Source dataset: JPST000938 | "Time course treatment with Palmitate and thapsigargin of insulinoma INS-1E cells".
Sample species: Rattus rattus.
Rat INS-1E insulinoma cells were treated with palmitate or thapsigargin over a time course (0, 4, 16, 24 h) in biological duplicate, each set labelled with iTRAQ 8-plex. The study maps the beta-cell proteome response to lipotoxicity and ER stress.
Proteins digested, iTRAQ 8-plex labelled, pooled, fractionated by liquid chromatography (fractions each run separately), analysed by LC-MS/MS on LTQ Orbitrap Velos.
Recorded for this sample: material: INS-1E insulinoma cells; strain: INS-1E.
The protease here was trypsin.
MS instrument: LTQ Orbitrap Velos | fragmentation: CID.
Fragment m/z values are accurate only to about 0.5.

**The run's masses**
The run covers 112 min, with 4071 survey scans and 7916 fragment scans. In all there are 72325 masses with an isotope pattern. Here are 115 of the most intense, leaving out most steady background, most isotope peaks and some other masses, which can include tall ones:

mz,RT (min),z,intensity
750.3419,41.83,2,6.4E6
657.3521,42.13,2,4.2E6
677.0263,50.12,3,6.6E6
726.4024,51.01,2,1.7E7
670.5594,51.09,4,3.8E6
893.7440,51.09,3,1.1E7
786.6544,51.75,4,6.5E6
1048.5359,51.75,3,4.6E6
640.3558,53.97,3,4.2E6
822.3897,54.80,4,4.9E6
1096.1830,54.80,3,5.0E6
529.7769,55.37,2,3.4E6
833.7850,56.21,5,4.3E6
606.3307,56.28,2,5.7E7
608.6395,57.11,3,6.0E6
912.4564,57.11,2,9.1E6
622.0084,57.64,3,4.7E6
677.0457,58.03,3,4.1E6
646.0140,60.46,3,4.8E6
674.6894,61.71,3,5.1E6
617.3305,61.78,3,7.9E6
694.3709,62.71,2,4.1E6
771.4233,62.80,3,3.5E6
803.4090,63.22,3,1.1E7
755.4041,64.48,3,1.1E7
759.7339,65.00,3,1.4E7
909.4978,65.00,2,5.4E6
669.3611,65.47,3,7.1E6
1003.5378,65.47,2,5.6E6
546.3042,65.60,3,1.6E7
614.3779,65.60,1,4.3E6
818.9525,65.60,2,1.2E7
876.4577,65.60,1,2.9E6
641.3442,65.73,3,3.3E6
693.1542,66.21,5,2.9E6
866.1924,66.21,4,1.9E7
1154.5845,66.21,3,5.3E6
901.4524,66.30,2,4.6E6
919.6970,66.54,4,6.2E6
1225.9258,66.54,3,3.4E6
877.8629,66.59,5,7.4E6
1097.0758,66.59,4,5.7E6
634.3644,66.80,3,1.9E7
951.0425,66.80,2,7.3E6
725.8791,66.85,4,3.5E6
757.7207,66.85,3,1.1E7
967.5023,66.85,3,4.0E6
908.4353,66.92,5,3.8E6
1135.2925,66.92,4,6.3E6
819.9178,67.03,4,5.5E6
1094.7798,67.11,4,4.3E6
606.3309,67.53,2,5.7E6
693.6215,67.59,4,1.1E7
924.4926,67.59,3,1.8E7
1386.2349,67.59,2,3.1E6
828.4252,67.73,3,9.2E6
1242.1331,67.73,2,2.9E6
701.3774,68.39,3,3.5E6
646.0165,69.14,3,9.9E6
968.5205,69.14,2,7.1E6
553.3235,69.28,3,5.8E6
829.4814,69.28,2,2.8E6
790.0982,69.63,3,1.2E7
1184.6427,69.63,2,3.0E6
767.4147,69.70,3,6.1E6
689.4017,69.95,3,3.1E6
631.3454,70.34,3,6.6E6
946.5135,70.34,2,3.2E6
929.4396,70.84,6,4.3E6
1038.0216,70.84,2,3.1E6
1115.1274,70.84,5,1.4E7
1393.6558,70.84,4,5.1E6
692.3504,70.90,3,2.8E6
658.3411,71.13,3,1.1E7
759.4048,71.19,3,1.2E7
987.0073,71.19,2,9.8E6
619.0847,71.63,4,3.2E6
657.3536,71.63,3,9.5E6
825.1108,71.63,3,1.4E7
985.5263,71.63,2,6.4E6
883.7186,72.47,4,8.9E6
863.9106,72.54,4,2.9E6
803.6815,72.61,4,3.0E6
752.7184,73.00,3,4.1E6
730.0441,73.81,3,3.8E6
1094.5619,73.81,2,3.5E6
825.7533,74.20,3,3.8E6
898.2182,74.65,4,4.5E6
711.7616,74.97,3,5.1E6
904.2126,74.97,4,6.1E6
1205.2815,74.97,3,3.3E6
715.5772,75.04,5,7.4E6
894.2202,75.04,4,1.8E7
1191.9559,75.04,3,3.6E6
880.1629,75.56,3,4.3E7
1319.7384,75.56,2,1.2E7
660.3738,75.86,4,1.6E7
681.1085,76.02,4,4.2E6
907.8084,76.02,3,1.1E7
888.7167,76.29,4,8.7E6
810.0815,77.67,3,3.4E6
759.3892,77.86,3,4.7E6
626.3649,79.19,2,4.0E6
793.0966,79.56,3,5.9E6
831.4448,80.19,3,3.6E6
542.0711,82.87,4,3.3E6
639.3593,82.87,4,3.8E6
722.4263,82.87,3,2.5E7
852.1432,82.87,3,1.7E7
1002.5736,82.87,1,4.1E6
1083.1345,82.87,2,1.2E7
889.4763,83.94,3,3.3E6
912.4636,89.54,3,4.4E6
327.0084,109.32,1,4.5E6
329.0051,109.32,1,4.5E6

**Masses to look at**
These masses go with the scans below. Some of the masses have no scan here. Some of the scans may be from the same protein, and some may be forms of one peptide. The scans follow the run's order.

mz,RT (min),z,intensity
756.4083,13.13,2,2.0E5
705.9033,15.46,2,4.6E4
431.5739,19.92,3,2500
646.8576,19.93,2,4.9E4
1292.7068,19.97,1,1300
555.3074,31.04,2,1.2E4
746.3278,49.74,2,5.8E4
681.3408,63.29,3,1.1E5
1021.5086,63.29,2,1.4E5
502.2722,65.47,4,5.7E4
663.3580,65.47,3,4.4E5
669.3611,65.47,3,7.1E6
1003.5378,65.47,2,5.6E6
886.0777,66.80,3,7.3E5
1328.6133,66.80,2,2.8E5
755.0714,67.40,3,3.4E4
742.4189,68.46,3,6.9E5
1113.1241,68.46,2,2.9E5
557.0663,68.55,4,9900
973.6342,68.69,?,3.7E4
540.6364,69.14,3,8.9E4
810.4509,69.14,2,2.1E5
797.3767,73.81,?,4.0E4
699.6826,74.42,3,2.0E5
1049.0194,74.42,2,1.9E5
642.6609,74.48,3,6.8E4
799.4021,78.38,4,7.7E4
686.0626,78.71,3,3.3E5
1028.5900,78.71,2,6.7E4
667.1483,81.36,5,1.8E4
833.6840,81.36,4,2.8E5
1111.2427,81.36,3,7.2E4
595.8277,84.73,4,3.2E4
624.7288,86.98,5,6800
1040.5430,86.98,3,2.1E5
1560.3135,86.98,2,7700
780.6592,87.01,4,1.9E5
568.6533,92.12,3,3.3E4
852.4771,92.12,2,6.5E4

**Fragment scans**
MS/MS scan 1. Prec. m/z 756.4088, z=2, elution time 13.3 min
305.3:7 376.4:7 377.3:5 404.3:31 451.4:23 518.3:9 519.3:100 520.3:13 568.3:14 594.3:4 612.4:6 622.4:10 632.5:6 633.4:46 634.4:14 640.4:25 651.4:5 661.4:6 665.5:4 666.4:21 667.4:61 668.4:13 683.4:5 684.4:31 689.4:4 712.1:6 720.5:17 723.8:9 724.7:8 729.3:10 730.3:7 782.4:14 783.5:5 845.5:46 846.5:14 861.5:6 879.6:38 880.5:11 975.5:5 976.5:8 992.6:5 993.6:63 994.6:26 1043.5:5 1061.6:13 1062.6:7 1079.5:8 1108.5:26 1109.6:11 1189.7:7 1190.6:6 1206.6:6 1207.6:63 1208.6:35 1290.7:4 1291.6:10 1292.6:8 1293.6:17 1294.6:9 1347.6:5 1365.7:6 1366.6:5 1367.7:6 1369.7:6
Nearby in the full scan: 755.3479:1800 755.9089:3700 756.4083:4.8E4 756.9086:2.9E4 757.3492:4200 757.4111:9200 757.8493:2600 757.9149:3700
Putative peptide: [+304.2054]-VDNPDSEK[+304.2054] - firm, 99%
From: Nuclear pore complex protein Nup54 (Nup54, P70582, Rattus norvegicus)
Labelled peaks: [(451.4, "y1"), (667.4, "y3"), (782.4, "y4"), (879.6, "y5"), (993.6, "y6"), (1108.5, "y7"), (404.3, "b1"), (519.3, "b2"), (633.4, "b3"), (845.5, "b5"), (1061.6, "b7"), (861.5, "y5-H2O"), (975.5, "y6-H2O"), (976.5, "y6-NH3"), (1043.5, "b7-H2O"), (376.4, "a1"), (520.3, "b2 isotope"), (634.4, "b3 isotope"), (668.4, "y3 isotope"), (783.5, "y4 isotope"), (846.5, "b5 isotope"), (880.5, "y5 isotope"), (994.6, "y6 isotope"), (1062.6, "b7 isotope"), (1109.6, "y7 isotope")]

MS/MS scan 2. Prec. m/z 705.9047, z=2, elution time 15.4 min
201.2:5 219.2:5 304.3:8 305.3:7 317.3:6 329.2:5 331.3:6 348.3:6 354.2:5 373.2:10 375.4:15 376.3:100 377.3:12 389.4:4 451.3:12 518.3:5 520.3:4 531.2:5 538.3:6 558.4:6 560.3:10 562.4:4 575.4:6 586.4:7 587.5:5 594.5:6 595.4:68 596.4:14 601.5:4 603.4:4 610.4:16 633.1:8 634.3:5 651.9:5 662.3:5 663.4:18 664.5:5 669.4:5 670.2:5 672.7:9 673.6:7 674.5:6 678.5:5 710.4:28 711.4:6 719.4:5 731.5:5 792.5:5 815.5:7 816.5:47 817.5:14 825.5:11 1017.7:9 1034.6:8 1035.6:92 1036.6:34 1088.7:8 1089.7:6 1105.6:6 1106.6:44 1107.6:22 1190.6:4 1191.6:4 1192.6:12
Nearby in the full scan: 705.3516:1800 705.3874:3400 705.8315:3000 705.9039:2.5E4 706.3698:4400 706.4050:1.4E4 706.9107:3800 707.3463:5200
Putative peptide: [+304.2054]-APIDN[+0.9840]GSK[+304.2054] - firm, 99%
From: Fibronectin type III domain containing 3B (Fndc3b, A0ABK0LL52, Rattus norvegicus)
Labelled peaks: [(451.3, "y1"), (538.3, "y2"), (595.4, "y3"), (710.4, "y4"), (825.5, "y5"), (1035.6, "y7"), (518.3, "y7++"), (376.3, "b1"), (586.4, "b3"), (816.5, "b5"), (520.3, "y2-H2O"), (1017.7, "y7-H2O"), (348.3, "a1"), (558.4, "a3"), (377.3, "b1 isotope"), (596.4, "y3 isotope"), (711.4, "y4 isotope"), (817.5, "b5 isotope"), (1036.6, "y7 isotope")]

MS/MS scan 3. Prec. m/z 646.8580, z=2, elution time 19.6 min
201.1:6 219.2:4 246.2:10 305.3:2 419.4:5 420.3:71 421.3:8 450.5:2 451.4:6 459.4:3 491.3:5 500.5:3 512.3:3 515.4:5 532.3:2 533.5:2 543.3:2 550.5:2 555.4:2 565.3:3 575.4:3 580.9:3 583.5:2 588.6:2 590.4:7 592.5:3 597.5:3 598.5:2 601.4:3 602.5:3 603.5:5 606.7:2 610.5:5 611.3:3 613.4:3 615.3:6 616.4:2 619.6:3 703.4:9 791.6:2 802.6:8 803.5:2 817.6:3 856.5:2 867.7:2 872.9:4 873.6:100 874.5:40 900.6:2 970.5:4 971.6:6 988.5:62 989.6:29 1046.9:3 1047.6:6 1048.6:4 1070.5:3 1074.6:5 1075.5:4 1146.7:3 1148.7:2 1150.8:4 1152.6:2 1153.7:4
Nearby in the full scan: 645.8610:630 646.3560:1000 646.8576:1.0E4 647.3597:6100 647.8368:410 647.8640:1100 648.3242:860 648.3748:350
Putative peptide: [+304.2054]-N[+0.9840]AVLNTEAR - firm, 98%
From: BOS complex subunit NCLN (Ncln, Q5XIA1, Rattus norvegicus)
Labelled peaks: [(246.2, "y2"), (703.4, "y6"), (802.6, "y7"), (873.6, "y8"), (420.3, "b1"), (491.3, "b2"), (817.6, "b5"), (1047.6, "b7"), (856.5, "y8-NH3"), (900.6, "b6-H2O"), (421.3, "b1 isotope"), (803.5, "y7 isotope"), (874.5, "y8 isotope"), (1048.6, "b7 isotope")]

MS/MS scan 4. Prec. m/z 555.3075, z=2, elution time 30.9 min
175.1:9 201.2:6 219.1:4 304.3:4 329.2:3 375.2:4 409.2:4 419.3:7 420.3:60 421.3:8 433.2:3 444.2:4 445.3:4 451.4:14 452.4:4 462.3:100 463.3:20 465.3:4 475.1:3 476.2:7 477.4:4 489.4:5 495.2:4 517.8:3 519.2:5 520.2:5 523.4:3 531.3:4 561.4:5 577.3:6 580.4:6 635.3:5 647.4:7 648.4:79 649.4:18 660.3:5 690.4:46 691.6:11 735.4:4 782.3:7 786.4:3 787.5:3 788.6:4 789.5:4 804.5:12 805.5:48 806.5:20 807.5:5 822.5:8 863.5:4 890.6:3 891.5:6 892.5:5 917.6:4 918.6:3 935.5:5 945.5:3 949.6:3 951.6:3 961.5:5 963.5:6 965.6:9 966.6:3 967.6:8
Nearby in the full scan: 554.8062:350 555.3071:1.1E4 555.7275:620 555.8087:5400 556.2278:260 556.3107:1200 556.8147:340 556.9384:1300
Putative peptide: [+304.2054]-DLDSSLR - good, 90%
From: Leucine-rich repeat-containing protein 61 (Lrrc61, D3ZA60, Rattus norvegicus)
Labelled peaks: [(175.1, "y1"), (375.2, "y3"), (462.3, "y4"), (577.3, "y5"), (690.4, "y6"), (420.3, "b1"), (648.4, "b3"), (735.4, "b4"), (822.5, "b5"), (935.5, "b6"), (444.2, "y4-H2O"), (445.3, "y4-NH3"), (804.5, "b5-H2O"), (917.6, "b6-H2O"), (421.3, "b1 isotope"), (463.3, "y4 isotope"), (649.4, "b3 isotope"), (691.6, "y6 isotope")]

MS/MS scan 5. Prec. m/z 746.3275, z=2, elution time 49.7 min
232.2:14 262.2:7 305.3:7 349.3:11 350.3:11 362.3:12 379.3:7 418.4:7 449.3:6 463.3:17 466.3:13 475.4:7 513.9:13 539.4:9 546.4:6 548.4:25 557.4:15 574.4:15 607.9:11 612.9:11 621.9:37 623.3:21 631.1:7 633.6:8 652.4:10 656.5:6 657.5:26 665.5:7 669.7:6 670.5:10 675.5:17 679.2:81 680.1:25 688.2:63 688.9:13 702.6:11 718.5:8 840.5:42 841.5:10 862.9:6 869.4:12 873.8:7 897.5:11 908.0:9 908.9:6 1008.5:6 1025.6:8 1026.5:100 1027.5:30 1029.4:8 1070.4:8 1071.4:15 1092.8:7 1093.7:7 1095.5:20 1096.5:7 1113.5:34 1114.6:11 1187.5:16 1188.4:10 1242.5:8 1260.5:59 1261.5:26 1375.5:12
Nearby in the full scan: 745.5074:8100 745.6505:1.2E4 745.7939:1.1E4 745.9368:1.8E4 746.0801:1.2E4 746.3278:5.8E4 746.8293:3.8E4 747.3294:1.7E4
Putative peptide: [+304.2054]-GTC[+57.0215]GC[+57.0215]GESFNV - firm, 99%
From: Iron-sulfur cluster assembly 1 homolog, mitochondrial (Isca1, Q80W96, Rattus norvegicus)
Labelled peaks: [(232.2, "y2"), (379.3, "y3"), (466.3, "y4"), (869.4, "y8"), (1029.4, "y9"), (362.3, "b1"), (463.3, "b2"), (623.3, "b3"), (840.5, "b5"), (897.5, "b6"), (1026.5, "b7"), (1113.5, "b8"), (1260.5, "b9"), (449.3, "y4-NH3"), (1008.5, "b7-H2O"), (1095.5, "b8-H2O"), (1242.5, "b9-H2O"), (652.4, "y6 or a4"), (841.5, "b5 isotope"), (1027.5, "b7 isotope"), (1096.5, "b8-H2O isotope"), (1114.6, "b8 isotope"), (1261.5, "b9 isotope")]

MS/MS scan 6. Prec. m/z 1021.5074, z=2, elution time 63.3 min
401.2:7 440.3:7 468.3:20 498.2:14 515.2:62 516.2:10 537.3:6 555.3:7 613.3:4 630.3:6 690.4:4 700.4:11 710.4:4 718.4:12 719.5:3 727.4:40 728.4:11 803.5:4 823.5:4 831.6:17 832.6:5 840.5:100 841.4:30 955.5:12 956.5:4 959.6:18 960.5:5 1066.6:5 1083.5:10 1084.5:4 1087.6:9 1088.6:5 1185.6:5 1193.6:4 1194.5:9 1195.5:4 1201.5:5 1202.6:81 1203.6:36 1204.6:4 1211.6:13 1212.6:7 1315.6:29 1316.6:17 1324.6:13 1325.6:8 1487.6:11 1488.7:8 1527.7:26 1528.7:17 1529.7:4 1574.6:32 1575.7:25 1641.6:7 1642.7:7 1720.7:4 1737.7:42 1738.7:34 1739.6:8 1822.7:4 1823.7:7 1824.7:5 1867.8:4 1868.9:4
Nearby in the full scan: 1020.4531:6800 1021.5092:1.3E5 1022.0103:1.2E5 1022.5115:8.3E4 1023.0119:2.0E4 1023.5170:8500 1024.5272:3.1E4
Putative peptide: [+304.2054]-YSYLQQDLPDNPER - firm, 99%
From: RING-type E3 ubiquitin transferase (Trim27, A0A0G2K8V4, Rattus norvegicus)
Labelled peaks: [(401.2, "y3"), (515.2, "y4"), (630.3, "y5"), (727.4, "y6"), (840.5, "y7"), (955.5, "y8"), (1083.5, "y9"), (1211.6, "y10"), (1324.6, "y11"), (1487.6, "y12"), (1574.6, "y13"), (468.3, "b1"), (555.3, "b2"), (718.4, "b3"), (831.6, "b4"), (959.6, "b5"), (1087.6, "b6"), (1202.6, "b7"), (1315.6, "b8"), (1527.7, "b10"), (1641.6, "b11"), (1867.8, "b13"), (498.2, "y4-NH3"), (613.3, "y5-NH3"), (710.4, "y6-NH3"), (823.5, "y7-NH3"), (1066.6, "y9-NH3"), (1193.6, "y10-H2O"), (1194.5, "y10-NH3"), (537.3, "b2-H2O"), (700.4, "b3-H2O"), (1185.6, "b7-NH3"), (1720.7, "b12-H2O"), (440.3, "a1"), (690.4, "a3"), (803.5, "a4"), (516.2, "y4 isotope"), (719.5, "b3 isotope"), (728.4, "y6 isotope"), (832.6, "b4 isotope"), (841.4, "y7 isotope"), (956.5, "y8 isotope"), (960.5, "b5 isotope"), (1084.5, "y9 isotope"), (1088.6, "b6 isotope"), (1195.5, "y10-NH3 isotope"), (1203.6, "b7 isotope"), (1212.6, "y10 isotope"), (1316.6, "b8 isotope"), (1325.6, "y11 isotope"), (1488.7, "y12 isotope"), (1528.7, "b10 isotope"), (1575.7, "y13 isotope"), (1642.7, "b11 isotope"), (1868.9, "b13 isotope")]

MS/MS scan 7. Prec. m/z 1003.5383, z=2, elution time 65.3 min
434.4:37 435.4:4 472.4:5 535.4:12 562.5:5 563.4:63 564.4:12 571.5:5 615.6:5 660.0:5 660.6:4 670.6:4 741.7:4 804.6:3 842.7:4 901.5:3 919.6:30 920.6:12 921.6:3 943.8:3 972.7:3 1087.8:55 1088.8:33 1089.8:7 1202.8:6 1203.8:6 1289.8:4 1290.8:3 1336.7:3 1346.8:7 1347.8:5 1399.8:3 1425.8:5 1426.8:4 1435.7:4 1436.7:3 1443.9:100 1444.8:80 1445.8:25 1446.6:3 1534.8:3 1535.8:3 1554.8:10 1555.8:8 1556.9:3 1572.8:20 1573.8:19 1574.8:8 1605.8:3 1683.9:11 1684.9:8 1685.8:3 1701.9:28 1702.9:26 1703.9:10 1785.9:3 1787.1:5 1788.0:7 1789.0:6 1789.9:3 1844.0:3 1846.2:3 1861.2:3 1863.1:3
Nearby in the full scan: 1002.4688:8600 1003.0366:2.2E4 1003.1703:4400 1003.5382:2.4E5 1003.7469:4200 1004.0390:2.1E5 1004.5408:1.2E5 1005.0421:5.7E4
Putative peptide: [+304.2054]-EEPGSDSGTTAVVALIR - firm, 99%
From: Protein phosphatase 1G (Ppm1g, F1LNI5, Rattus norvegicus)
Labelled peaks: [(472.4, "y4"), (571.5, "y5"), (670.6, "y6"), (741.7, "y7"), (842.7, "y8"), (943.8, "y9"), (1087.8, "y11"), (1202.8, "y12"), (1289.8, "y13"), (1346.8, "y14"), (1443.9, "y15"), (1572.8, "y16"), (434.4, "b1"), (563.4, "b2"), (660.6, "b3"), (804.6, "b5"), (919.6, "b6"), (1336.7, "b11"), (1435.7, "b12"), (1534.8, "b13"), (1605.8, "b14"), (1425.8, "y15-H2O"), (901.5, "b6-H2O"), (535.4, "a2"), (435.4, "b1 isotope"), (564.4, "b2 isotope"), (920.6, "b6 isotope"), (1088.8, "y11 isotope"), (1203.8, "y12 isotope"), (1290.8, "y13 isotope"), (1347.8, "y14 isotope"), (1436.7, "b12 isotope"), (1444.8, "y15 isotope"), (1535.8, "b13 isotope"), (1573.8, "y16 isotope")]

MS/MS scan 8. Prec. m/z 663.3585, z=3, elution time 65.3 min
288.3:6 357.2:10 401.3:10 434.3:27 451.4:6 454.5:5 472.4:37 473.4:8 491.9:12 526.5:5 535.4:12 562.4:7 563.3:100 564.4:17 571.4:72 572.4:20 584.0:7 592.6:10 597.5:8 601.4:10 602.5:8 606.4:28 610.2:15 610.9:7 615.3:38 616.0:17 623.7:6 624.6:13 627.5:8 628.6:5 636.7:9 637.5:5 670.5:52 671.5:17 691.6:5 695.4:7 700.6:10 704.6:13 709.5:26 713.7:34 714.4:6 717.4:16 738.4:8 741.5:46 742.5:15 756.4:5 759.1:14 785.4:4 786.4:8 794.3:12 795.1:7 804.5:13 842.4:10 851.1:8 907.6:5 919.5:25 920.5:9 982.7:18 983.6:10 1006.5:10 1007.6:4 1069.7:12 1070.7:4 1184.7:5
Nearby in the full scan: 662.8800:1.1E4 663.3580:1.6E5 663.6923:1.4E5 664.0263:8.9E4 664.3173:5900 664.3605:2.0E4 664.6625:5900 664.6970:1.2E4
Compared with scan 7, this peptide measures about 18.01 Da lighter. Recurring here: scan 7's b1, b2, b5, b6, y4, y5, y6 and y7. Shifted by that mass: that scan's y11 to 1069.7, y12 to 1184.7.
Putative peptide: [+304.2054]-EEPGSDSGT[-18.0106]TAVVALIR - fair, 65%; [+304.2054]-EEPGSDSGTT[-18.0106]AVVALIR - speculative, 15%; another sequence or form - speculative, 20%
Positional isomers that this scan does not fully resolve.
From: Protein phosphatase 1G (Ppm1g, F1LNI5, Rattus norvegicus)
Labelled peaks for the leading candidate: [(288.3, "y2"), (401.3, "y3"), (472.4, "y4"), (571.4, "y5"), (670.5, "y6"), (741.5, "y7"), (982.7, "y10"), (491.9, "y10++"), (1069.7, "y11"), (1184.7, "y12"), (636.7, "y13++"), (713.7, "y15++"), (434.3, "b1"), (563.3, "b2"), (717.4, "b4"), (804.5, "b5"), (919.5, "b6"), (1006.5, "b7"), (624.6, "b10++"), (709.5, "b12++"), (759.1, "b13++"), (794.3, "b14++"), (851.1, "b15++"), (526.5, "y11-H2O++"), (584.0, "y12-H2O++"), (627.5, "y13-H2O++"), (704.6, "y15-H2O++"), (786.4, "b5-H2O"), (615.3, "b10-H2O++"), (700.6, "b12-H2O++"), (785.4, "b14-H2O++"), (535.4, "a2 or y11++"), (473.4, "y4 isotope"), (564.4, "b2 isotope"), (572.4, "y5 isotope"), (671.5, "y6 isotope"), (742.5, "y7 isotope"), (920.5, "b6 isotope"), (983.6, "y10 isotope"), (1007.6, "b7 isotope"), (1070.7, "y11 isotope")]

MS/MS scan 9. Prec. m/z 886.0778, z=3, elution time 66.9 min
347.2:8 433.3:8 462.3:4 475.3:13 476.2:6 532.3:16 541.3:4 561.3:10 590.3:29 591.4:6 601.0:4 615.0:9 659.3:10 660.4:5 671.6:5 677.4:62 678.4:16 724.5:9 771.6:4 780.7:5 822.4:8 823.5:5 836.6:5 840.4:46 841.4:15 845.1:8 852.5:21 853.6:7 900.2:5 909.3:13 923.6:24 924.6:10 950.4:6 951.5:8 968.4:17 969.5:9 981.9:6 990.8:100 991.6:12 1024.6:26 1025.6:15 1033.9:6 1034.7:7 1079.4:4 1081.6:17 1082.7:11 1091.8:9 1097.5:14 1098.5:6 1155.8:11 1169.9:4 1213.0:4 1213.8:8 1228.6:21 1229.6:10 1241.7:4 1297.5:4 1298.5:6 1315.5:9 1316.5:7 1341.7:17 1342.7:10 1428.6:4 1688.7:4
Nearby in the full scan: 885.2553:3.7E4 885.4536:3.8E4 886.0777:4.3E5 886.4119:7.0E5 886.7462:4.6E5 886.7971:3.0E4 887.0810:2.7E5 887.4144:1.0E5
Putative peptide: [+304.2054]-QQYQATGFLW[+31.9898]EQYSDQDGR - good, 90%
From: Mannosyl-oligosaccharide glucosidase (Mogs, O88941, Rattus norvegicus)
Labelled peaks: [(347.2, "y3"), (475.3, "y4"), (590.3, "y5"), (677.4, "y6"), (840.4, "y7"), (968.4, "y8"), (1097.5, "y9"), (1315.5, "y10"), (1428.6, "y11"), (433.3, "b1"), (561.3, "b2"), (724.5, "b3"), (852.5, "b4"), (923.6, "b5"), (1024.6, "b6"), (1081.6, "b7"), (1228.6, "b8"), (615.0, "b8++"), (1341.7, "b9"), (671.6, "b9++"), (780.7, "b10++"), (1688.7, "b11"), (845.1, "b11++"), (909.3, "b12++"), (990.8, "b13++"), (1033.9, "b14++"), (1091.8, "b15++"), (1155.8, "b16++"), (1213.0, "b17++"), (1241.7, "b18++"), (659.3, "y6-H2O"), (822.4, "y7-H2O"), (950.4, "y8-H2O"), (951.5, "y8-NH3"), (1079.4, "y9-H2O"), (1297.5, "y10-H2O"), (771.6, "b10-H2O++"), (476.2, "y4 isotope"), (591.4, "y5 isotope"), (678.4, "y6 isotope"), (823.5, "y7-H2O isotope"), (841.4, "y7 isotope"), (853.6, "b4 isotope"), (924.6, "b5 isotope"), (969.5, "y8 isotope"), (1025.6, "b6 isotope"), (1082.7, "b7 isotope"), (1098.5, "y9 isotope"), (1229.6, "b8 isotope"), (1316.5, "y10 isotope"), (1342.7, "b9 isotope")]

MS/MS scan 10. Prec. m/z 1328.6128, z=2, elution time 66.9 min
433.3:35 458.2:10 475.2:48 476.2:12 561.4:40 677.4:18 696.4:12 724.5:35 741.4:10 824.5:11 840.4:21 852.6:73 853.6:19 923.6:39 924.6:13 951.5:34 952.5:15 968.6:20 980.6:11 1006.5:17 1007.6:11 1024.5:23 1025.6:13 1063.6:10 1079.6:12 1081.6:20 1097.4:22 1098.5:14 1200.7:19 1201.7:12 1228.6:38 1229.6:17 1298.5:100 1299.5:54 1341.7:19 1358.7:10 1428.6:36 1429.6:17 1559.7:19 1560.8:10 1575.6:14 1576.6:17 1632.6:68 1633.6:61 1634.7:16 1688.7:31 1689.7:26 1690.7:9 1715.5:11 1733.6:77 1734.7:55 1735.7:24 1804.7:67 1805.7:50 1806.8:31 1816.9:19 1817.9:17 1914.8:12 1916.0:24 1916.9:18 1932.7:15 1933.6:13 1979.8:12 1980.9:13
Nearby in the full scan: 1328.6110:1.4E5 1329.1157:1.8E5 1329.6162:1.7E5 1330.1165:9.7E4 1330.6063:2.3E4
The same neutral mass as scan 9, in a different charge state and at about the same time. Shared peaks include that scan's b9, b11, y4, y6, y7, y8, y9 and y11.
Putative peptide: [+304.2054]-QQYQATGFLW[+31.9898]EQYSDQDGR - good, 90%
From: Mannosyl-oligosaccharide glucosidase (Mogs, O88941, Rattus norvegicus)
Labelled peaks: [(475.2, "y4"), (677.4, "y6"), (840.4, "y7"), (968.6, "y8"), (1097.4, "y9"), (1428.6, "y11"), (1575.6, "y12"), (1632.6, "y13"), (1733.6, "y14"), (1804.7, "y15"), (1932.7, "y16"), (433.3, "b1"), (561.4, "b2"), (724.5, "b3"), (852.6, "b4"), (923.6, "b5"), (1024.5, "b6"), (1081.6, "b7"), (1228.6, "b8"), (1341.7, "b9"), (1559.7, "b10"), (1688.7, "b11"), (1816.9, "b12"), (1979.8, "b13"), (458.2, "y4-NH3"), (1914.8, "y16-H2O"), (1006.5, "b6-H2O"), (1063.6, "b7-H2O"), (696.4, "a3"), (824.5, "a4"), (1200.7, "a8"), (476.2, "y4 isotope"), (853.6, "b4 isotope"), (924.6, "b5 isotope"), (1025.6, "b6 isotope"), (1098.5, "y9 isotope"), (1229.6, "b8 isotope"), (1429.6, "y11 isotope"), (1560.8, "b10 isotope"), (1633.6, "y13 isotope"), (1689.7, "b11 isotope"), (1734.7, "y14 isotope"), (1805.7, "y15 isotope"), (1817.9, "b12 isotope"), (1933.6, "y16 isotope"), (1980.9, "b13 isotope")]

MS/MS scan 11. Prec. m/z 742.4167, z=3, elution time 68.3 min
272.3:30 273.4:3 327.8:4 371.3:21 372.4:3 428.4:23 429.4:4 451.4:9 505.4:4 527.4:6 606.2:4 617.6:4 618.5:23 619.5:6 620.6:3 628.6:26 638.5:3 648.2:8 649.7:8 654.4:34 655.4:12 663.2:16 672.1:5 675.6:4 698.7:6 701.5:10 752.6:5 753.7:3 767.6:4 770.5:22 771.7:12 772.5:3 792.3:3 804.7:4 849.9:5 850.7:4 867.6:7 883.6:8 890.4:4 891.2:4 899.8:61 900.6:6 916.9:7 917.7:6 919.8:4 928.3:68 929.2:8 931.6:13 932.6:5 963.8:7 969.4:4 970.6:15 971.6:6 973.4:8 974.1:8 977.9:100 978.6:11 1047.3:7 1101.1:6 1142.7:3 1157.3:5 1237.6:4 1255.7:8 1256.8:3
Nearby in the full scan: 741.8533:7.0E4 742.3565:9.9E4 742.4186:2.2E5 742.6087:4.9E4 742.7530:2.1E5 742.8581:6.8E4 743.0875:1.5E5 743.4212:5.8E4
Putative peptide: [+304.2054]-TVITPDPNLSIDQVGVPR - firm, 99%
From: DNA-directed RNA polymerase subunit (Polr2a, D4A5A6, Rattus norvegicus)
Labelled peaks: [(272.3, "y2"), (371.3, "y3"), (428.4, "y4"), (527.4, "y5"), (655.4, "y6"), (770.5, "y7"), (883.6, "y8"), (970.6, "y9"), (648.2, "y12++"), (804.7, "y15++"), (505.4, "b2"), (618.5, "b3"), (931.6, "b6"), (1142.7, "b8"), (1255.7, "b9"), (628.6, "b9++"), (672.1, "b10++"), (899.8, "b14++"), (928.3, "b15++"), (977.9, "b16++"), (752.6, "y7-H2O"), (701.5, "b4-H2O"), (663.2, "b10-H2O++"), (372.4, "y3 isotope"), (429.4, "y4 isotope"), (771.7, "y7 isotope"), (932.6, "b6 isotope"), (971.6, "y9 isotope"), (1256.8, "b9 isotope")]

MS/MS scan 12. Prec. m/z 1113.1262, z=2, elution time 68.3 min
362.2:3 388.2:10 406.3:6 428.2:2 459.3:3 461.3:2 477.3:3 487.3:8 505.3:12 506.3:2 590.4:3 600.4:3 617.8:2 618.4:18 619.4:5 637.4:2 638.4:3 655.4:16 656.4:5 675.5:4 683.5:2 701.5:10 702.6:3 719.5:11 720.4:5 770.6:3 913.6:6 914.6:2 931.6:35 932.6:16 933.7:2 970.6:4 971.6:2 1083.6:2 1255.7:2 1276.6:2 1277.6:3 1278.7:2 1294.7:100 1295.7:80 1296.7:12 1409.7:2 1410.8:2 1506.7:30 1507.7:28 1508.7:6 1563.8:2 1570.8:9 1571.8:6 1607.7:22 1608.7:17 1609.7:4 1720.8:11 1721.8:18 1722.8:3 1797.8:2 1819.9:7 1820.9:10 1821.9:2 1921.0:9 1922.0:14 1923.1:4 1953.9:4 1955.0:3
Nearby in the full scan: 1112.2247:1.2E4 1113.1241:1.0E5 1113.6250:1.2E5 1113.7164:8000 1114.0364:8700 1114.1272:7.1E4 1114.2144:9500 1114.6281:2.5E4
The same neutral mass as scan 11, in a different charge state and at about the same time. The peaks in common include scan 11's b2, b3, b6, b9, y4, y6, y7 and y9.
Putative peptide: [+304.2054]-TVITPDPNLSIDQVGVPR - firm, 99%
From: DNA-directed RNA polymerase subunit (Polr2a, D4A5A6, Rattus norvegicus)
Labelled peaks: [(428.2, "y4"), (655.4, "y6"), (770.6, "y7"), (970.6, "y9"), (1083.6, "y10"), (1294.7, "y12"), (1409.7, "y13"), (1506.7, "y14"), (1607.7, "y15"), (1720.8, "y16"), (1819.9, "y17"), (406.3, "b1"), (505.3, "b2"), (618.4, "b3"), (719.5, "b4"), (931.6, "b6"), (1255.7, "b9"), (1570.8, "b12"), (1797.8, "b14"), (1953.9, "b16"), (638.4, "y6-NH3"), (1276.6, "y12-H2O"), (1277.6, "y12-NH3"), (487.3, "b2-H2O"), (600.4, "b3-H2O"), (701.5, "b4-H2O"), (913.6, "b6-H2O"), (477.3, "a2"), (590.4, "a3"), (506.3, "b2 isotope"), (619.4, "b3 isotope"), (656.4, "y6 isotope"), (702.6, "b4-H2O isotope"), (720.4, "b4 isotope"), (914.6, "b6-H2O isotope"), (932.6, "b6 isotope"), (971.6, "y9 isotope"), (1278.7, "y12-NH3 isotope"), (1295.7, "y12 isotope"), (1410.8, "y13 isotope"), (1507.7, "y14 isotope"), (1571.8, "b12 isotope"), (1608.7, "y15 isotope"), (1820.9, "y17 isotope"), (1955.0, "b16 isotope")]

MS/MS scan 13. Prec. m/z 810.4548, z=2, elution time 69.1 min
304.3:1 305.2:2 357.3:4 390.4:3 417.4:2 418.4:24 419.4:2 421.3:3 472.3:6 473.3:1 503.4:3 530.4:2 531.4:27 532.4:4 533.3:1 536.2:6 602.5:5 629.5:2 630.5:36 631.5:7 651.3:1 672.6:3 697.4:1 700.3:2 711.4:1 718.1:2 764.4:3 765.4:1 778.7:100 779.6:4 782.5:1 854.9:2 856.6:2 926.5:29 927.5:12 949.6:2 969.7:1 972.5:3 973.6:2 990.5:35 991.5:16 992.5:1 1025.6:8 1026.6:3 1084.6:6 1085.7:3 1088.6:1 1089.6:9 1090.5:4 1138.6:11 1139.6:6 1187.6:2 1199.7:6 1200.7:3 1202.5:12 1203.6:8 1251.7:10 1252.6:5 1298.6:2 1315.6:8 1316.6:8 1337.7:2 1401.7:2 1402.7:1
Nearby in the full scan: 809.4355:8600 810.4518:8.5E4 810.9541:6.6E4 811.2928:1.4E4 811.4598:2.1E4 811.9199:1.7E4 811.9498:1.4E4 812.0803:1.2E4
Putative peptide: [+304.2054]-LLVPEIDDVM[+15.9949]R - firm, 99%
From: UTP20 small subunit processome component (Utp20, F1LXT3, Rattus norvegicus)
Labelled peaks: [(421.3, "y3"), (536.2, "y4"), (764.4, "y6"), (990.5, "y8"), (1089.6, "y9"), (1202.5, "y10"), (418.4, "b1"), (531.4, "b2"), (630.5, "b3"), (856.6, "b5"), (1084.6, "b7"), (1199.7, "b8"), (305.2, "y2-NH3"), (972.5, "y8-H2O"), (390.4, "a1"), (503.4, "a2"), (602.5, "a3"), (419.4, "b1 isotope"), (532.4, "b2 isotope"), (631.5, "b3 isotope"), (765.4, "y6 isotope"), (973.6, "y8-H2O isotope"), (991.5, "y8 isotope"), (1085.7, "b7 isotope"), (1090.5, "y9 isotope"), (1200.7, "b8 isotope"), (1203.6, "y10 isotope")]

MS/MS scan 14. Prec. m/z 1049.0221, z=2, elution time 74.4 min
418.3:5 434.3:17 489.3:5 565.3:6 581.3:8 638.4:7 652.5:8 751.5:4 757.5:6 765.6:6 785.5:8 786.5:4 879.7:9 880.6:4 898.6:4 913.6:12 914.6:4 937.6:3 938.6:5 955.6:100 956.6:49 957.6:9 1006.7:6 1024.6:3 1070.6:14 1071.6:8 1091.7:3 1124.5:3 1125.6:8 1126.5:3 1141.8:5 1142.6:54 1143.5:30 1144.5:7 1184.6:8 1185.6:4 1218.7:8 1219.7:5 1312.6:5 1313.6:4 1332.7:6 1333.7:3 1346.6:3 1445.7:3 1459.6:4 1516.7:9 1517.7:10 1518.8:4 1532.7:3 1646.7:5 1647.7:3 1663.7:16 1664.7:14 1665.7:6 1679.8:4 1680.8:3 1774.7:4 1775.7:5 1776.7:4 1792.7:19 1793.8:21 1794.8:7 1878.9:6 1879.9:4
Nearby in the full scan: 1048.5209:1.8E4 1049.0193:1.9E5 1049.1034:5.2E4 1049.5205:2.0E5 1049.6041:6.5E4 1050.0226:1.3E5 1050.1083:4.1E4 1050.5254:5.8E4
Putative peptide: [+304.2054]-EFGFQNN[+0.9840]GFSVYINR - firm, 98%
From: Nuclear protein localization protein 4 homolog (Nploc4, Q9ES54, Rattus norvegicus)
Labelled peaks: [(565.3, "y4"), (751.5, "y6"), (898.6, "y7"), (955.6, "y8"), (1070.6, "y9"), (1184.6, "y10"), (1312.6, "y11"), (1459.6, "y12"), (1516.7, "y13"), (1663.7, "y14"), (434.3, "b1"), (581.3, "b2"), (638.4, "b3"), (785.5, "b4"), (913.6, "b5"), (1142.6, "b7"), (1346.6, "b9"), (1532.7, "b11"), (937.6, "y8-H2O"), (938.6, "y8-NH3"), (1646.7, "y14-NH3"), (1124.5, "b7-H2O"), (1125.6, "b7-NH3"), (757.5, "a4"), (786.5, "b4 isotope"), (914.6, "b5 isotope"), (956.6, "y8 isotope"), (1071.6, "y9 isotope"), (1126.5, "b7-NH3 isotope"), (1143.5, "b7 isotope"), (1185.6, "y10 isotope"), (1313.6, "y11 isotope"), (1517.7, "y13 isotope"), (1647.7, "y14-NH3 isotope"), (1664.7, "y14 isotope")]

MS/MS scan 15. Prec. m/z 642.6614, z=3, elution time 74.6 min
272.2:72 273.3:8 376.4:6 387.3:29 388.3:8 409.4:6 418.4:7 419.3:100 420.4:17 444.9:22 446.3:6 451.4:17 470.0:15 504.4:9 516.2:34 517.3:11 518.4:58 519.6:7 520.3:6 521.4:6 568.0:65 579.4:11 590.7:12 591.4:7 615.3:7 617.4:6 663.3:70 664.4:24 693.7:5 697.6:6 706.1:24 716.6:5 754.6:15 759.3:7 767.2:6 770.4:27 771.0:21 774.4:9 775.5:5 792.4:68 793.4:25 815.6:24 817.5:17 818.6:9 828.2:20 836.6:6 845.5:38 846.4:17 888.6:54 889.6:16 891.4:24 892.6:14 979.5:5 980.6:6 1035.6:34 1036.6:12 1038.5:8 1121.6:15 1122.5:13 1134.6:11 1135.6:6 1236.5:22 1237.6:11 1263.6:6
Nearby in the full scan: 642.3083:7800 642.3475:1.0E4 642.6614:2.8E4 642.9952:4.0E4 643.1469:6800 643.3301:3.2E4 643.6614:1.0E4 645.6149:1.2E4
Putative peptide: [+304.2054]-NPPGFAFVEFEDPR - firm, 99%
From: Serine/arginine-rich splicing factor 3 (Srsf3, Q0ZFS8, Rattus norvegicus)
Labelled peaks: [(272.2, "y2"), (387.3, "y3"), (516.2, "y4"), (663.3, "y5"), (792.4, "y6"), (891.4, "y7"), (446.3, "y7++"), (1038.5, "y8"), (754.6, "y13++"), (419.3, "b1"), (817.5, "b5"), (888.6, "b6"), (444.9, "b6++"), (1035.6, "b7"), (518.4, "b7++"), (1134.6, "b8"), (568.0, "b8++"), (1263.6, "b9"), (770.4, "b11++"), (828.2, "b12++"), (774.4, "y6-H2O"), (706.1, "b10++ or y12++"), (388.3, "y3 isotope"), (420.4, "b1 isotope"), (517.3, "y4 isotope"), (664.4, "y5 isotope"), (775.5, "y6-H2O isotope"), (793.4, "y6 isotope"), (818.6, "b5 isotope"), (889.6, "b6 isotope"), (892.6, "y7 isotope"), (1036.6, "b7 isotope"), (1135.6, "b8 isotope")]

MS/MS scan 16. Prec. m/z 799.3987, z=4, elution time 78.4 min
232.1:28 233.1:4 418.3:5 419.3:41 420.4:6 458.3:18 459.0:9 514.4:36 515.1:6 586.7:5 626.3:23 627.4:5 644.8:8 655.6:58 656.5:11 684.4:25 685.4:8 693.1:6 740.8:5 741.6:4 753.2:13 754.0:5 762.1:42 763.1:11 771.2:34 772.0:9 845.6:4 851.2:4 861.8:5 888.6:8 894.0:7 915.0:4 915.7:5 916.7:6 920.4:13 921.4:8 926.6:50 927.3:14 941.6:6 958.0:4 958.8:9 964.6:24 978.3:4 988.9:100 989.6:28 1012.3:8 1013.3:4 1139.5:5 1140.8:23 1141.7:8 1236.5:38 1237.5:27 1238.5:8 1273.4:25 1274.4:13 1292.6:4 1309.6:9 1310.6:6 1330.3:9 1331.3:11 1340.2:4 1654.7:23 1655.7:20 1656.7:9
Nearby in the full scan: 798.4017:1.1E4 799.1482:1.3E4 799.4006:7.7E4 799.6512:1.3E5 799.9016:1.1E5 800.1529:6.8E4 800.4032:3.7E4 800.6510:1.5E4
Putative peptide: [+304.2054]-NPPGFAFVEFEDPRDAADAVRELDGR - good, 90%
From: Serine/arginine-rich splicing factor 3 (Srsf3, Q0ZFS8, Rattus norvegicus)
Labelled peaks: [(232.1, "y2"), (458.3, "y8++"), (586.7, "y11++"), (771.2, "y14++"), (514.4, "y14+++"), (1340.2, "y24++"), (894.0, "y24+++"), (926.6, "y25+++"), (419.3, "b1"), (888.6, "b6"), (1654.7, "b12"), (1140.8, "b18++"), (988.9, "b24+++"), (762.1, "y14-H2O++"), (1331.3, "y24-H2O++"), (920.4, "y25-H2O+++ or y25-NH3+++"), (420.4, "b1 isotope")]

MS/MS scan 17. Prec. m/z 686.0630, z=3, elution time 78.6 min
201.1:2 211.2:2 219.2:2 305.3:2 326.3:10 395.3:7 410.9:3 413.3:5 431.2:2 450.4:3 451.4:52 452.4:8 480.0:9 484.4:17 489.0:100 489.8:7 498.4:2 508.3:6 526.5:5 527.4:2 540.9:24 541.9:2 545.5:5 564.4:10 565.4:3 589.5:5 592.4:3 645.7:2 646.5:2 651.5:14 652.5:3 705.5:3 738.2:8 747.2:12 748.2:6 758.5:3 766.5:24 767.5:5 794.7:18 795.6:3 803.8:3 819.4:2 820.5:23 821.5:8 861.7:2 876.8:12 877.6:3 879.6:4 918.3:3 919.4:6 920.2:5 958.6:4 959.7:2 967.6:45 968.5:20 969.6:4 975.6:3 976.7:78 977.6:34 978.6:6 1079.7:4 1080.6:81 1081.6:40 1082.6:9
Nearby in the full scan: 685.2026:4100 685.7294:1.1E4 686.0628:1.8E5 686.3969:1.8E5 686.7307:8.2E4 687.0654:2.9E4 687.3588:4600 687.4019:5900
Putative peptide: [+304.2054]-SEALDFIPIDSLK[+304.2054] - firm, 99%
From: Lysine-rich nucleolar protein 1 (Knop1, A0A8I6AUQ0, Rattus norvegicus)
Labelled peaks: [(451.4, "y1"), (564.4, "y2"), (651.5, "y3"), (326.3, "y3++"), (766.5, "y4"), (879.6, "y5"), (976.7, "y6"), (489.0, "y6++"), (545.5, "y7++"), (592.4, "b3"), (705.5, "b4"), (820.5, "b5"), (967.6, "b6"), (484.4, "b6++"), (1080.6, "b7"), (540.9, "b7++"), (589.5, "b8++"), (747.2, "b11++"), (480.0, "y6-H2O++"), (794.7, "b12-H2O++"), (452.4, "y1 isotope"), (565.4, "y2 isotope"), (652.5, "y3 isotope"), (767.5, "y4 isotope"), (821.5, "b5 isotope"), (968.5, "b6 isotope"), (977.6, "y6 isotope"), (1081.6, "b7 isotope")]

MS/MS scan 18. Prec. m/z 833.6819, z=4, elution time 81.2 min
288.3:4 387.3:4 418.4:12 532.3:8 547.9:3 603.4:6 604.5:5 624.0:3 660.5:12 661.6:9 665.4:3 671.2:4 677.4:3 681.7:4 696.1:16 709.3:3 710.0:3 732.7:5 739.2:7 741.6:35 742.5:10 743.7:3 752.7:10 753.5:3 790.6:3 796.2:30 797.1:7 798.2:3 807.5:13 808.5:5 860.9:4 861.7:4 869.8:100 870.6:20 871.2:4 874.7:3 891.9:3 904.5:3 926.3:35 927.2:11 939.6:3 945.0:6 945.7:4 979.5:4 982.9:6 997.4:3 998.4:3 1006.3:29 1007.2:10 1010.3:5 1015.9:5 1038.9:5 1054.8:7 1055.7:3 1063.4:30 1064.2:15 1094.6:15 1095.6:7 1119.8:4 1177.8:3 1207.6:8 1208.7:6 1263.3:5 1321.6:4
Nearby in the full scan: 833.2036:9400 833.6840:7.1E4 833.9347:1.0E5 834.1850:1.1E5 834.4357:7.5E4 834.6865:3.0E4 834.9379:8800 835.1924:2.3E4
Putative peptide: [+304.2054]-INAGFGDDLNC[+57.0215]IFNDDNAEK[+304.2054]LVLR - firm, 99%
From: DNA-directed RNA polymerase subunit (Polr2a, D4A5A6, Rattus norvegicus)
Labelled peaks: [(288.3, "y2"), (387.3, "y3"), (624.0, "y8++"), (796.2, "y11++"), (869.8, "y12++"), (926.3, "y13++"), (1006.3, "y14++"), (1063.4, "y15++"), (1119.8, "y16++"), (1263.3, "y19++"), (418.4, "b1"), (532.3, "b2"), (603.4, "b3"), (660.5, "b4"), (807.5, "b5"), (979.5, "b7"), (1094.6, "b8"), (1207.6, "b9"), (1321.6, "b10"), (741.6, "b11++"), (808.5, "b5 isotope"), (1095.6, "b8 isotope"), (1208.7, "b9 isotope")]

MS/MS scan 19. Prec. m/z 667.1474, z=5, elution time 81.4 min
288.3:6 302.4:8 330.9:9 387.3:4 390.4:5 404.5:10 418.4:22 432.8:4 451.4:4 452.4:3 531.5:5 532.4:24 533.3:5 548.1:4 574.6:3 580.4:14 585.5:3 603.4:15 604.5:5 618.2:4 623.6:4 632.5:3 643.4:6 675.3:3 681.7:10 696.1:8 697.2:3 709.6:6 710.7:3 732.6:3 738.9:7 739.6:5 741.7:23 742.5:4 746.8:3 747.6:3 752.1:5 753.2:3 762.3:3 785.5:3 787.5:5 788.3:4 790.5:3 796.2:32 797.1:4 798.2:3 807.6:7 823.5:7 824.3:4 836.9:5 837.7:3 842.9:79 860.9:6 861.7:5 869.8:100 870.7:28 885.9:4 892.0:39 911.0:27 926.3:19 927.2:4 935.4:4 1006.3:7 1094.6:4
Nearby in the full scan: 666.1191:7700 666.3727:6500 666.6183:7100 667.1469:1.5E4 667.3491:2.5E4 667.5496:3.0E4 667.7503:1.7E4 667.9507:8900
The same neutral mass as scan 18, in a different charge state and at about the same time. Shared peaks include that scan's b5, b8, b11++, y2, y3, y11++, y12++ and y13++.
Putative peptide: [+304.2054]-INAGFGDDLNC[+57.0215]IFNDDNAEK[+304.2054]LVLR - firm, 99%
From: DNA-directed RNA polymerase subunit (Polr2a, D4A5A6, Rattus norvegicus)
Labelled peaks: [(288.3, "y2"), (387.3, "y3"), (681.7, "y9++"), (796.2, "y11++"), (869.8, "y12++"), (580.4, "y12+++"), (926.3, "y13++"), (418.4, "b1"), (532.4, "b2"), (603.4, "b3"), (302.4, "b3++"), (330.9, "b4++"), (807.6, "b5"), (404.5, "b5++"), (1094.6, "b8"), (741.7, "b11++"), (643.4, "b4-NH3"), (790.5, "b5-NH3"), (390.4, "a1"), (533.3, "b2 isotope"), (604.5, "b3 isotope")]

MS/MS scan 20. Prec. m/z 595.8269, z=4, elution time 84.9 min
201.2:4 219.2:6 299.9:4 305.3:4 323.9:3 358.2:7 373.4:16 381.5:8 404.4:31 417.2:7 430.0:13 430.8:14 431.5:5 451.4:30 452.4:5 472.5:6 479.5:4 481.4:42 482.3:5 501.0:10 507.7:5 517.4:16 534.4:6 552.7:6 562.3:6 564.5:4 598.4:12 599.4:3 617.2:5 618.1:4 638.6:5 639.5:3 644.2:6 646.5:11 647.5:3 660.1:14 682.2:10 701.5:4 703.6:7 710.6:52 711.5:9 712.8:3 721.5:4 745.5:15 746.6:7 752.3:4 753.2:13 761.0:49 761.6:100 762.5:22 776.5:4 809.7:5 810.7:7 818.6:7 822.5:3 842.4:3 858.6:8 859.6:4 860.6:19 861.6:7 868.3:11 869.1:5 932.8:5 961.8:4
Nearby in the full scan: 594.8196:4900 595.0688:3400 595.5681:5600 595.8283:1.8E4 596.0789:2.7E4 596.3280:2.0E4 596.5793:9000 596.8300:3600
Putative peptide: [+304.2054]-VLEDVTGEEFVLFM[+15.9949]K[+304.2054] - firm, 99%
From: Apoptosis inhibitor 5 (Api5, B1WC49, Rattus norvegicus)
Labelled peaks: [(451.4, "y1"), (598.4, "y2"), (745.5, "y3"), (373.4, "y3++"), (858.6, "y4"), (430.0, "y4++"), (682.2, "y8++"), (710.6, "y9++"), (761.0, "y10++"), (868.3, "y12++"), (404.4, "b1"), (517.4, "b2"), (646.5, "b3"), (381.5, "b4++"), (860.6, "b5"), (430.8, "b5++"), (961.8, "b6"), (481.4, "b6++"), (818.6, "b12++"), (501.0, "b7-H2O++"), (753.2, "b11-H2O++"), (452.4, "y1 isotope"), (599.4, "y2 isotope"), (647.5, "b3 isotope"), (746.6, "y3 isotope"), (859.6, "y4 isotope"), (861.6, "b5 isotope")]

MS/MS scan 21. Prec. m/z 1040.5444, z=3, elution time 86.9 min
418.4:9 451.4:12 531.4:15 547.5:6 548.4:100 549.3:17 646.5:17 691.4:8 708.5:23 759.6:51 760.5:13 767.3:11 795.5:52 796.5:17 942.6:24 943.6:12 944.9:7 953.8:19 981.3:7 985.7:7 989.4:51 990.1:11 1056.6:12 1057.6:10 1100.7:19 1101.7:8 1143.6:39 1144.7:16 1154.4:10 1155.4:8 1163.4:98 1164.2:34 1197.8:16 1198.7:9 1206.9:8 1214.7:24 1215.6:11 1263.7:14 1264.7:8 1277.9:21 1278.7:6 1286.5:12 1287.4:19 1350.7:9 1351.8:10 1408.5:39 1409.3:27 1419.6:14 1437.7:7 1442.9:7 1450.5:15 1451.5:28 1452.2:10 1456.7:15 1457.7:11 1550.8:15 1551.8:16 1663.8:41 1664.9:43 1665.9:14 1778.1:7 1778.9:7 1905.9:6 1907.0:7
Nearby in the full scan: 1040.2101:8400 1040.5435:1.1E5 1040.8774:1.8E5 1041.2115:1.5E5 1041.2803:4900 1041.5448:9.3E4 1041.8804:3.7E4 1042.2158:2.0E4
Putative peptide: [+304.2054]-LIDLPEDYSSLINQASNFSC[+57.0215]PK[+304.2054] - firm, 99%
From: E3 ubiquitin-protein ligase (Ubr2, D5MTH0, Rattus norvegicus)
Labelled peaks: [(451.4, "y1"), (548.4, "y2"), (708.5, "y3"), (795.5, "y4"), (942.6, "y5"), (1056.6, "y6"), (1143.6, "y7"), (1214.7, "y8"), (1456.7, "y10"), (1351.8, "y21++"), (418.4, "b1"), (646.5, "b3"), (759.6, "b4"), (985.7, "b6"), (1100.7, "b7"), (1263.7, "b8"), (1350.7, "b9"), (1437.7, "b10"), (1550.8, "b11"), (1663.8, "b12"), (1778.1, "b13"), (953.8, "b14++"), (989.4, "b15++"), (1163.4, "b18++"), (1206.9, "b19++"), (691.4, "y3-NH3"), (1154.4, "b18-H2O++"), (1197.8, "b19-H2O++"), (1277.9, "b20-H2O++"), (531.4, "b2 or y2-NH3"), (549.3, "y2 isotope"), (760.5, "b4 isotope"), (796.5, "y4 isotope"), (943.6, "y5 isotope"), (1057.6, "y6 isotope"), (1101.7, "b7 isotope"), (1144.7, "y7 isotope"), (1215.6, "y8 isotope"), (1264.7, "b8 isotope"), (1457.7, "y10 isotope"), (1664.9, "b12 isotope"), (1778.9, "b13 isotope")]

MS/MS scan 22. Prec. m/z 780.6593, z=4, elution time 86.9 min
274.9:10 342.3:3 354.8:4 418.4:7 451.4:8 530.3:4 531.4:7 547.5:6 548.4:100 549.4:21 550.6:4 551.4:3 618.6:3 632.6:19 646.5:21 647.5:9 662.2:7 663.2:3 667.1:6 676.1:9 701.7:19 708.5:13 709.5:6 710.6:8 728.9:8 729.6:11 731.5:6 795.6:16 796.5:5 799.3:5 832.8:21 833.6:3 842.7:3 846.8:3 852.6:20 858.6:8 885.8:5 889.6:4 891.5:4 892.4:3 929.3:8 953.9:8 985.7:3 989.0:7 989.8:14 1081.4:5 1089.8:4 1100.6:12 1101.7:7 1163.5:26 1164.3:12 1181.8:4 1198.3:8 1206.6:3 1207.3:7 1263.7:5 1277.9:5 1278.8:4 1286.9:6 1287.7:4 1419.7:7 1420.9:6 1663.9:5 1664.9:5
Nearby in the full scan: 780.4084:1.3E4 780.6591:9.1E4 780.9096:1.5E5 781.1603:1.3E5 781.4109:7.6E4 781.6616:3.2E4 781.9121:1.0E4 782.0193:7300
The same neutral mass as scan 21, in a different charge state and at about the same time. Recurring here: scan 21's b14++, b15++, b18++, b19++, y1, y2, y3 and y4.
Putative peptide: [+304.2054]-LIDLPEDYSSLINQASNFSC[+57.0215]PK[+304.2054] - firm, 99%
From: E3 ubiquitin-protein ligase (Ubr2, D5MTH0, Rattus norvegicus)
Labelled peaks: [(451.4, "y1"), (548.4, "y2"), (274.9, "y2++"), (708.5, "y3"), (354.8, "y3++"), (795.6, "y4"), (728.9, "y10++"), (885.8, "y13++"), (929.3, "y14++"), (418.4, "b1"), (646.5, "b3"), (985.7, "b6"), (1100.6, "b7"), (1263.7, "b8"), (632.6, "b8++"), (676.1, "b9++"), (1663.9, "b12"), (832.8, "b12++"), (889.6, "b13++"), (953.9, "b14++"), (989.0, "b15++"), (1089.8, "b17++"), (1163.5, "b18++"), (1206.6, "b19++"), (530.3, "y2-H2O"), (1419.7, "b10-H2O"), (618.6, "a3"), (731.5, "a4"), (549.4, "y2 isotope"), (647.5, "b3 isotope"), (709.5, "y3 isotope"), (796.5, "y4 isotope"), (1101.7, "b7 isotope"), (1420.9, "b10-H2O isotope")]

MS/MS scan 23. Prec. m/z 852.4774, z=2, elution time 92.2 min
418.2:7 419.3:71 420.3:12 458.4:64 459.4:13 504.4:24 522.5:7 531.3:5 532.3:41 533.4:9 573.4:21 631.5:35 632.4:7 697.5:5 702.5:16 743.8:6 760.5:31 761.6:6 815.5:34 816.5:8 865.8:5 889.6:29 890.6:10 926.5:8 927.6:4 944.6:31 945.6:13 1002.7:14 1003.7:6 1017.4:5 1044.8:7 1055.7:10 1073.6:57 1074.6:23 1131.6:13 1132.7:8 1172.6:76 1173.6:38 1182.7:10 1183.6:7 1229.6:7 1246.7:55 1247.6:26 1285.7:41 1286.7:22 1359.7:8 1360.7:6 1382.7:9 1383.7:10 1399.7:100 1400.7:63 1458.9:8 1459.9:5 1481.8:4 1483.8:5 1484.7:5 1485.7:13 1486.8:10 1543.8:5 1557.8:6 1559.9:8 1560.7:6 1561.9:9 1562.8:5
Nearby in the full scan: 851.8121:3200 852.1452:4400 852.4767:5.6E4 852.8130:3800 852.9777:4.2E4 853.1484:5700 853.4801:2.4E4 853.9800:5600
Putative peptide: [+304.2054]-NIVEEIEDLVAR - firm, 99%
From: Dolichyl-diphosphooligosaccharide--protein glycosyltransferase subunit 2 (Rpn2, P25235, Rattus norvegicus)
Labelled peaks: [(458.4, "y4"), (573.4, "y5"), (702.5, "y6"), (815.5, "y7"), (944.6, "y8"), (1073.6, "y9"), (1172.6, "y10"), (1285.7, "y11"), (419.3, "b1"), (532.3, "b2"), (631.5, "b3"), (760.5, "b4"), (889.6, "b5"), (1002.7, "b6"), (1131.6, "b7"), (1246.7, "b8"), (1359.7, "b9"), (1458.9, "b10"), (926.5, "y8-H2O"), (1055.7, "y9-H2O"), (1229.6, "b8-NH3"), (504.4, "a2"), (420.3, "b1 isotope"), (459.4, "y4 isotope"), (533.4, "b2 isotope"), (632.4, "b3 isotope"), (761.6, "b4 isotope"), (816.5, "y7 isotope"), (890.6, "b5 isotope"), (927.6, "y8-H2O isotope"), (945.6, "y8 isotope"), (1003.7, "b6 isotope"), (1074.6, "y9 isotope"), (1132.7, "b7 isotope"), (1173.6, "y10 isotope"), (1247.6, "b8 isotope"), (1286.7, "y11 isotope"), (1360.7, "b9 isotope"), (1459.9, "b10 isotope")]

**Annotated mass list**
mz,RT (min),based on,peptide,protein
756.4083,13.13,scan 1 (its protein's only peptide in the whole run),[+304.2054]-VDNPDSEK[+304.2054],Nup54 (rests on one peptide)
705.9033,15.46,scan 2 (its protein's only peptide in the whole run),[+304.2054]-APIDN[+0.9840]GSK[+304.2054],Fndc3b (rests on one peptide)
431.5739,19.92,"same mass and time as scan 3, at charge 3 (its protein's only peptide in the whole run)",[+304.2054]-N[+0.9840]AVLNTEAR,Ncln (rests on one peptide)
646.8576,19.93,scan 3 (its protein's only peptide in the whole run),[+304.2054]-N[+0.9840]AVLNTEAR,Ncln (rests on one peptide)
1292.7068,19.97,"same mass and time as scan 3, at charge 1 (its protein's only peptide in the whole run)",[+304.2054]-N[+0.9840]AVLNTEAR,Ncln (rests on one peptide)
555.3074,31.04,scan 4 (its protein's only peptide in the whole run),[+304.2054]-DLDSSLR,Lrrc61 (rests on one peptide)
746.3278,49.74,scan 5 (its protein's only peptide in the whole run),[+304.2054]-GTC[+57.0215]GC[+57.0215]GESFNV,Isca1 (rests on one peptide)
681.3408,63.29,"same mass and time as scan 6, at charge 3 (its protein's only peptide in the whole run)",[+304.2054]-YSYLQQDLPDNPER,Trim27 (rests on one peptide)
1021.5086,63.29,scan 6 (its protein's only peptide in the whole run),[+304.2054]-YSYLQQDLPDNPER,Trim27 (rests on one peptide)
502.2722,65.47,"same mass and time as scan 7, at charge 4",[+304.2054]-EEPGSDSGTTAVVALIR,Ppm1g
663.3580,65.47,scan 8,[+304.2054]-EEPGSDSGT[-18.0106]TAVVALIR (site uncertain),Ppm1g
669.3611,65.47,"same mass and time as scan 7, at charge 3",[+304.2054]-EEPGSDSGTTAVVALIR,Ppm1g
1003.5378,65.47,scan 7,[+304.2054]-EEPGSDSGTTAVVALIR,Ppm1g
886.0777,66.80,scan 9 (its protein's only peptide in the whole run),[+304.2054]-QQYQATGFLW[+31.9898]EQYSDQDGR,Mogs (rests on one peptide)
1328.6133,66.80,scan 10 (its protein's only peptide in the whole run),[+304.2054]-QQYQATGFLW[+31.9898]EQYSDQDGR,Mogs (rests on one peptide)
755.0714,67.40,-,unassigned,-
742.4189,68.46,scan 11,[+304.2054]-TVITPDPNLSIDQVGVPR,Polr2a
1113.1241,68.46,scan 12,[+304.2054]-TVITPDPNLSIDQVGVPR,Polr2a
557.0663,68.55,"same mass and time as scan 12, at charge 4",[+304.2054]-TVITPDPNLSIDQVGVPR,Polr2a
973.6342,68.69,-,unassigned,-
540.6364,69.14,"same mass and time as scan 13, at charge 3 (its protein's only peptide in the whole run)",[+304.2054]-LLVPEIDDVM[+15.9949]R,Utp20 (rests on one peptide)
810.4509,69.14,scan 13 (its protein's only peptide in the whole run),[+304.2054]-LLVPEIDDVM[+15.9949]R,Utp20 (rests on one peptide)
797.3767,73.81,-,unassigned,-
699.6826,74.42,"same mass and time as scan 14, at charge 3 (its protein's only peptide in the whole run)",[+304.2054]-EFGFQNN[+0.9840]GFSVYINR,Nploc4 (rests on one peptide)
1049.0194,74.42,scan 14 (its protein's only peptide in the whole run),[+304.2054]-EFGFQNN[+0.9840]GFSVYINR,Nploc4 (rests on one peptide)
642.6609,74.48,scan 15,[+304.2054]-NPPGFAFVEFEDPR,Srsf3
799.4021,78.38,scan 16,[+304.2054]-NPPGFAFVEFEDPRDAADAVRELDGR,Srsf3
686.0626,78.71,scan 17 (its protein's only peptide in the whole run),[+304.2054]-SEALDFIPIDSLK[+304.2054],Knop1 (rests on one peptide)
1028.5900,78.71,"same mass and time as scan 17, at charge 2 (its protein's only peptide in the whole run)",[+304.2054]-SEALDFIPIDSLK[+304.2054],Knop1 (rests on one peptide)
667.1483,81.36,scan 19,[+304.2054]-INAGFGDDLNC[+57.0215]IFNDDNAEK[+304.2054]LVLR,Polr2a
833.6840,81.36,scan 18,[+304.2054]-INAGFGDDLNC[+57.0215]IFNDDNAEK[+304.2054]LVLR,Polr2a
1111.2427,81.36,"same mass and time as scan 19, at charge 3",[+304.2054]-INAGFGDDLNC[+57.0215]IFNDDNAEK[+304.2054]LVLR,Polr2a
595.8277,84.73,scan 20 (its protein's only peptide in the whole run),[+304.2054]-VLEDVTGEEFVLFM[+15.9949]K[+304.2054],Api5 (rests on one peptide)
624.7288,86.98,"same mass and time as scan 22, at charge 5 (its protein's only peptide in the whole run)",[+304.2054]-LIDLPEDYSSLINQASNFSC[+57.0215]PK[+304.2054],Ubr2 (rests on one peptide)
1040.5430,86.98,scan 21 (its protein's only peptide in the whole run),[+304.2054]-LIDLPEDYSSLINQASNFSC[+57.0215]PK[+304.2054],Ubr2 (rests on one peptide)
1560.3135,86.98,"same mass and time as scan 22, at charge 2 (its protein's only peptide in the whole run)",[+304.2054]-LIDLPEDYSSLINQASNFSC[+57.0215]PK[+304.2054],Ubr2 (rests on one peptide)
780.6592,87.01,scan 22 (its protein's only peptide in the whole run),[+304.2054]-LIDLPEDYSSLINQASNFSC[+57.0215]PK[+304.2054],Ubr2 (rests on one peptide)
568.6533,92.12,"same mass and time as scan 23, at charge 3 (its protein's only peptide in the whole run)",[+304.2054]-NIVEEIEDLVAR,Rpn2 (rests on one peptide)
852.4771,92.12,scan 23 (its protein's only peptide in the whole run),[+304.2054]-NIVEEIEDLVAR,Rpn2 (rests on one peptide)

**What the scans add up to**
- Scans 11, 12, 18 and 19: 2 peptides of DNA-directed RNA polymerase subunit (Polr2a, D4A5A6, Rattus norvegicus). These scans cover residues 365-382 and 1235-1258 of its 1970 residues.
- Scans 15 and 16: 2 peptides of Serine/arginine-rich splicing factor 3 (Srsf3, Q0ZFS8, Rattus norvegicus). These scans cover residues 44-69 of its 164 residues.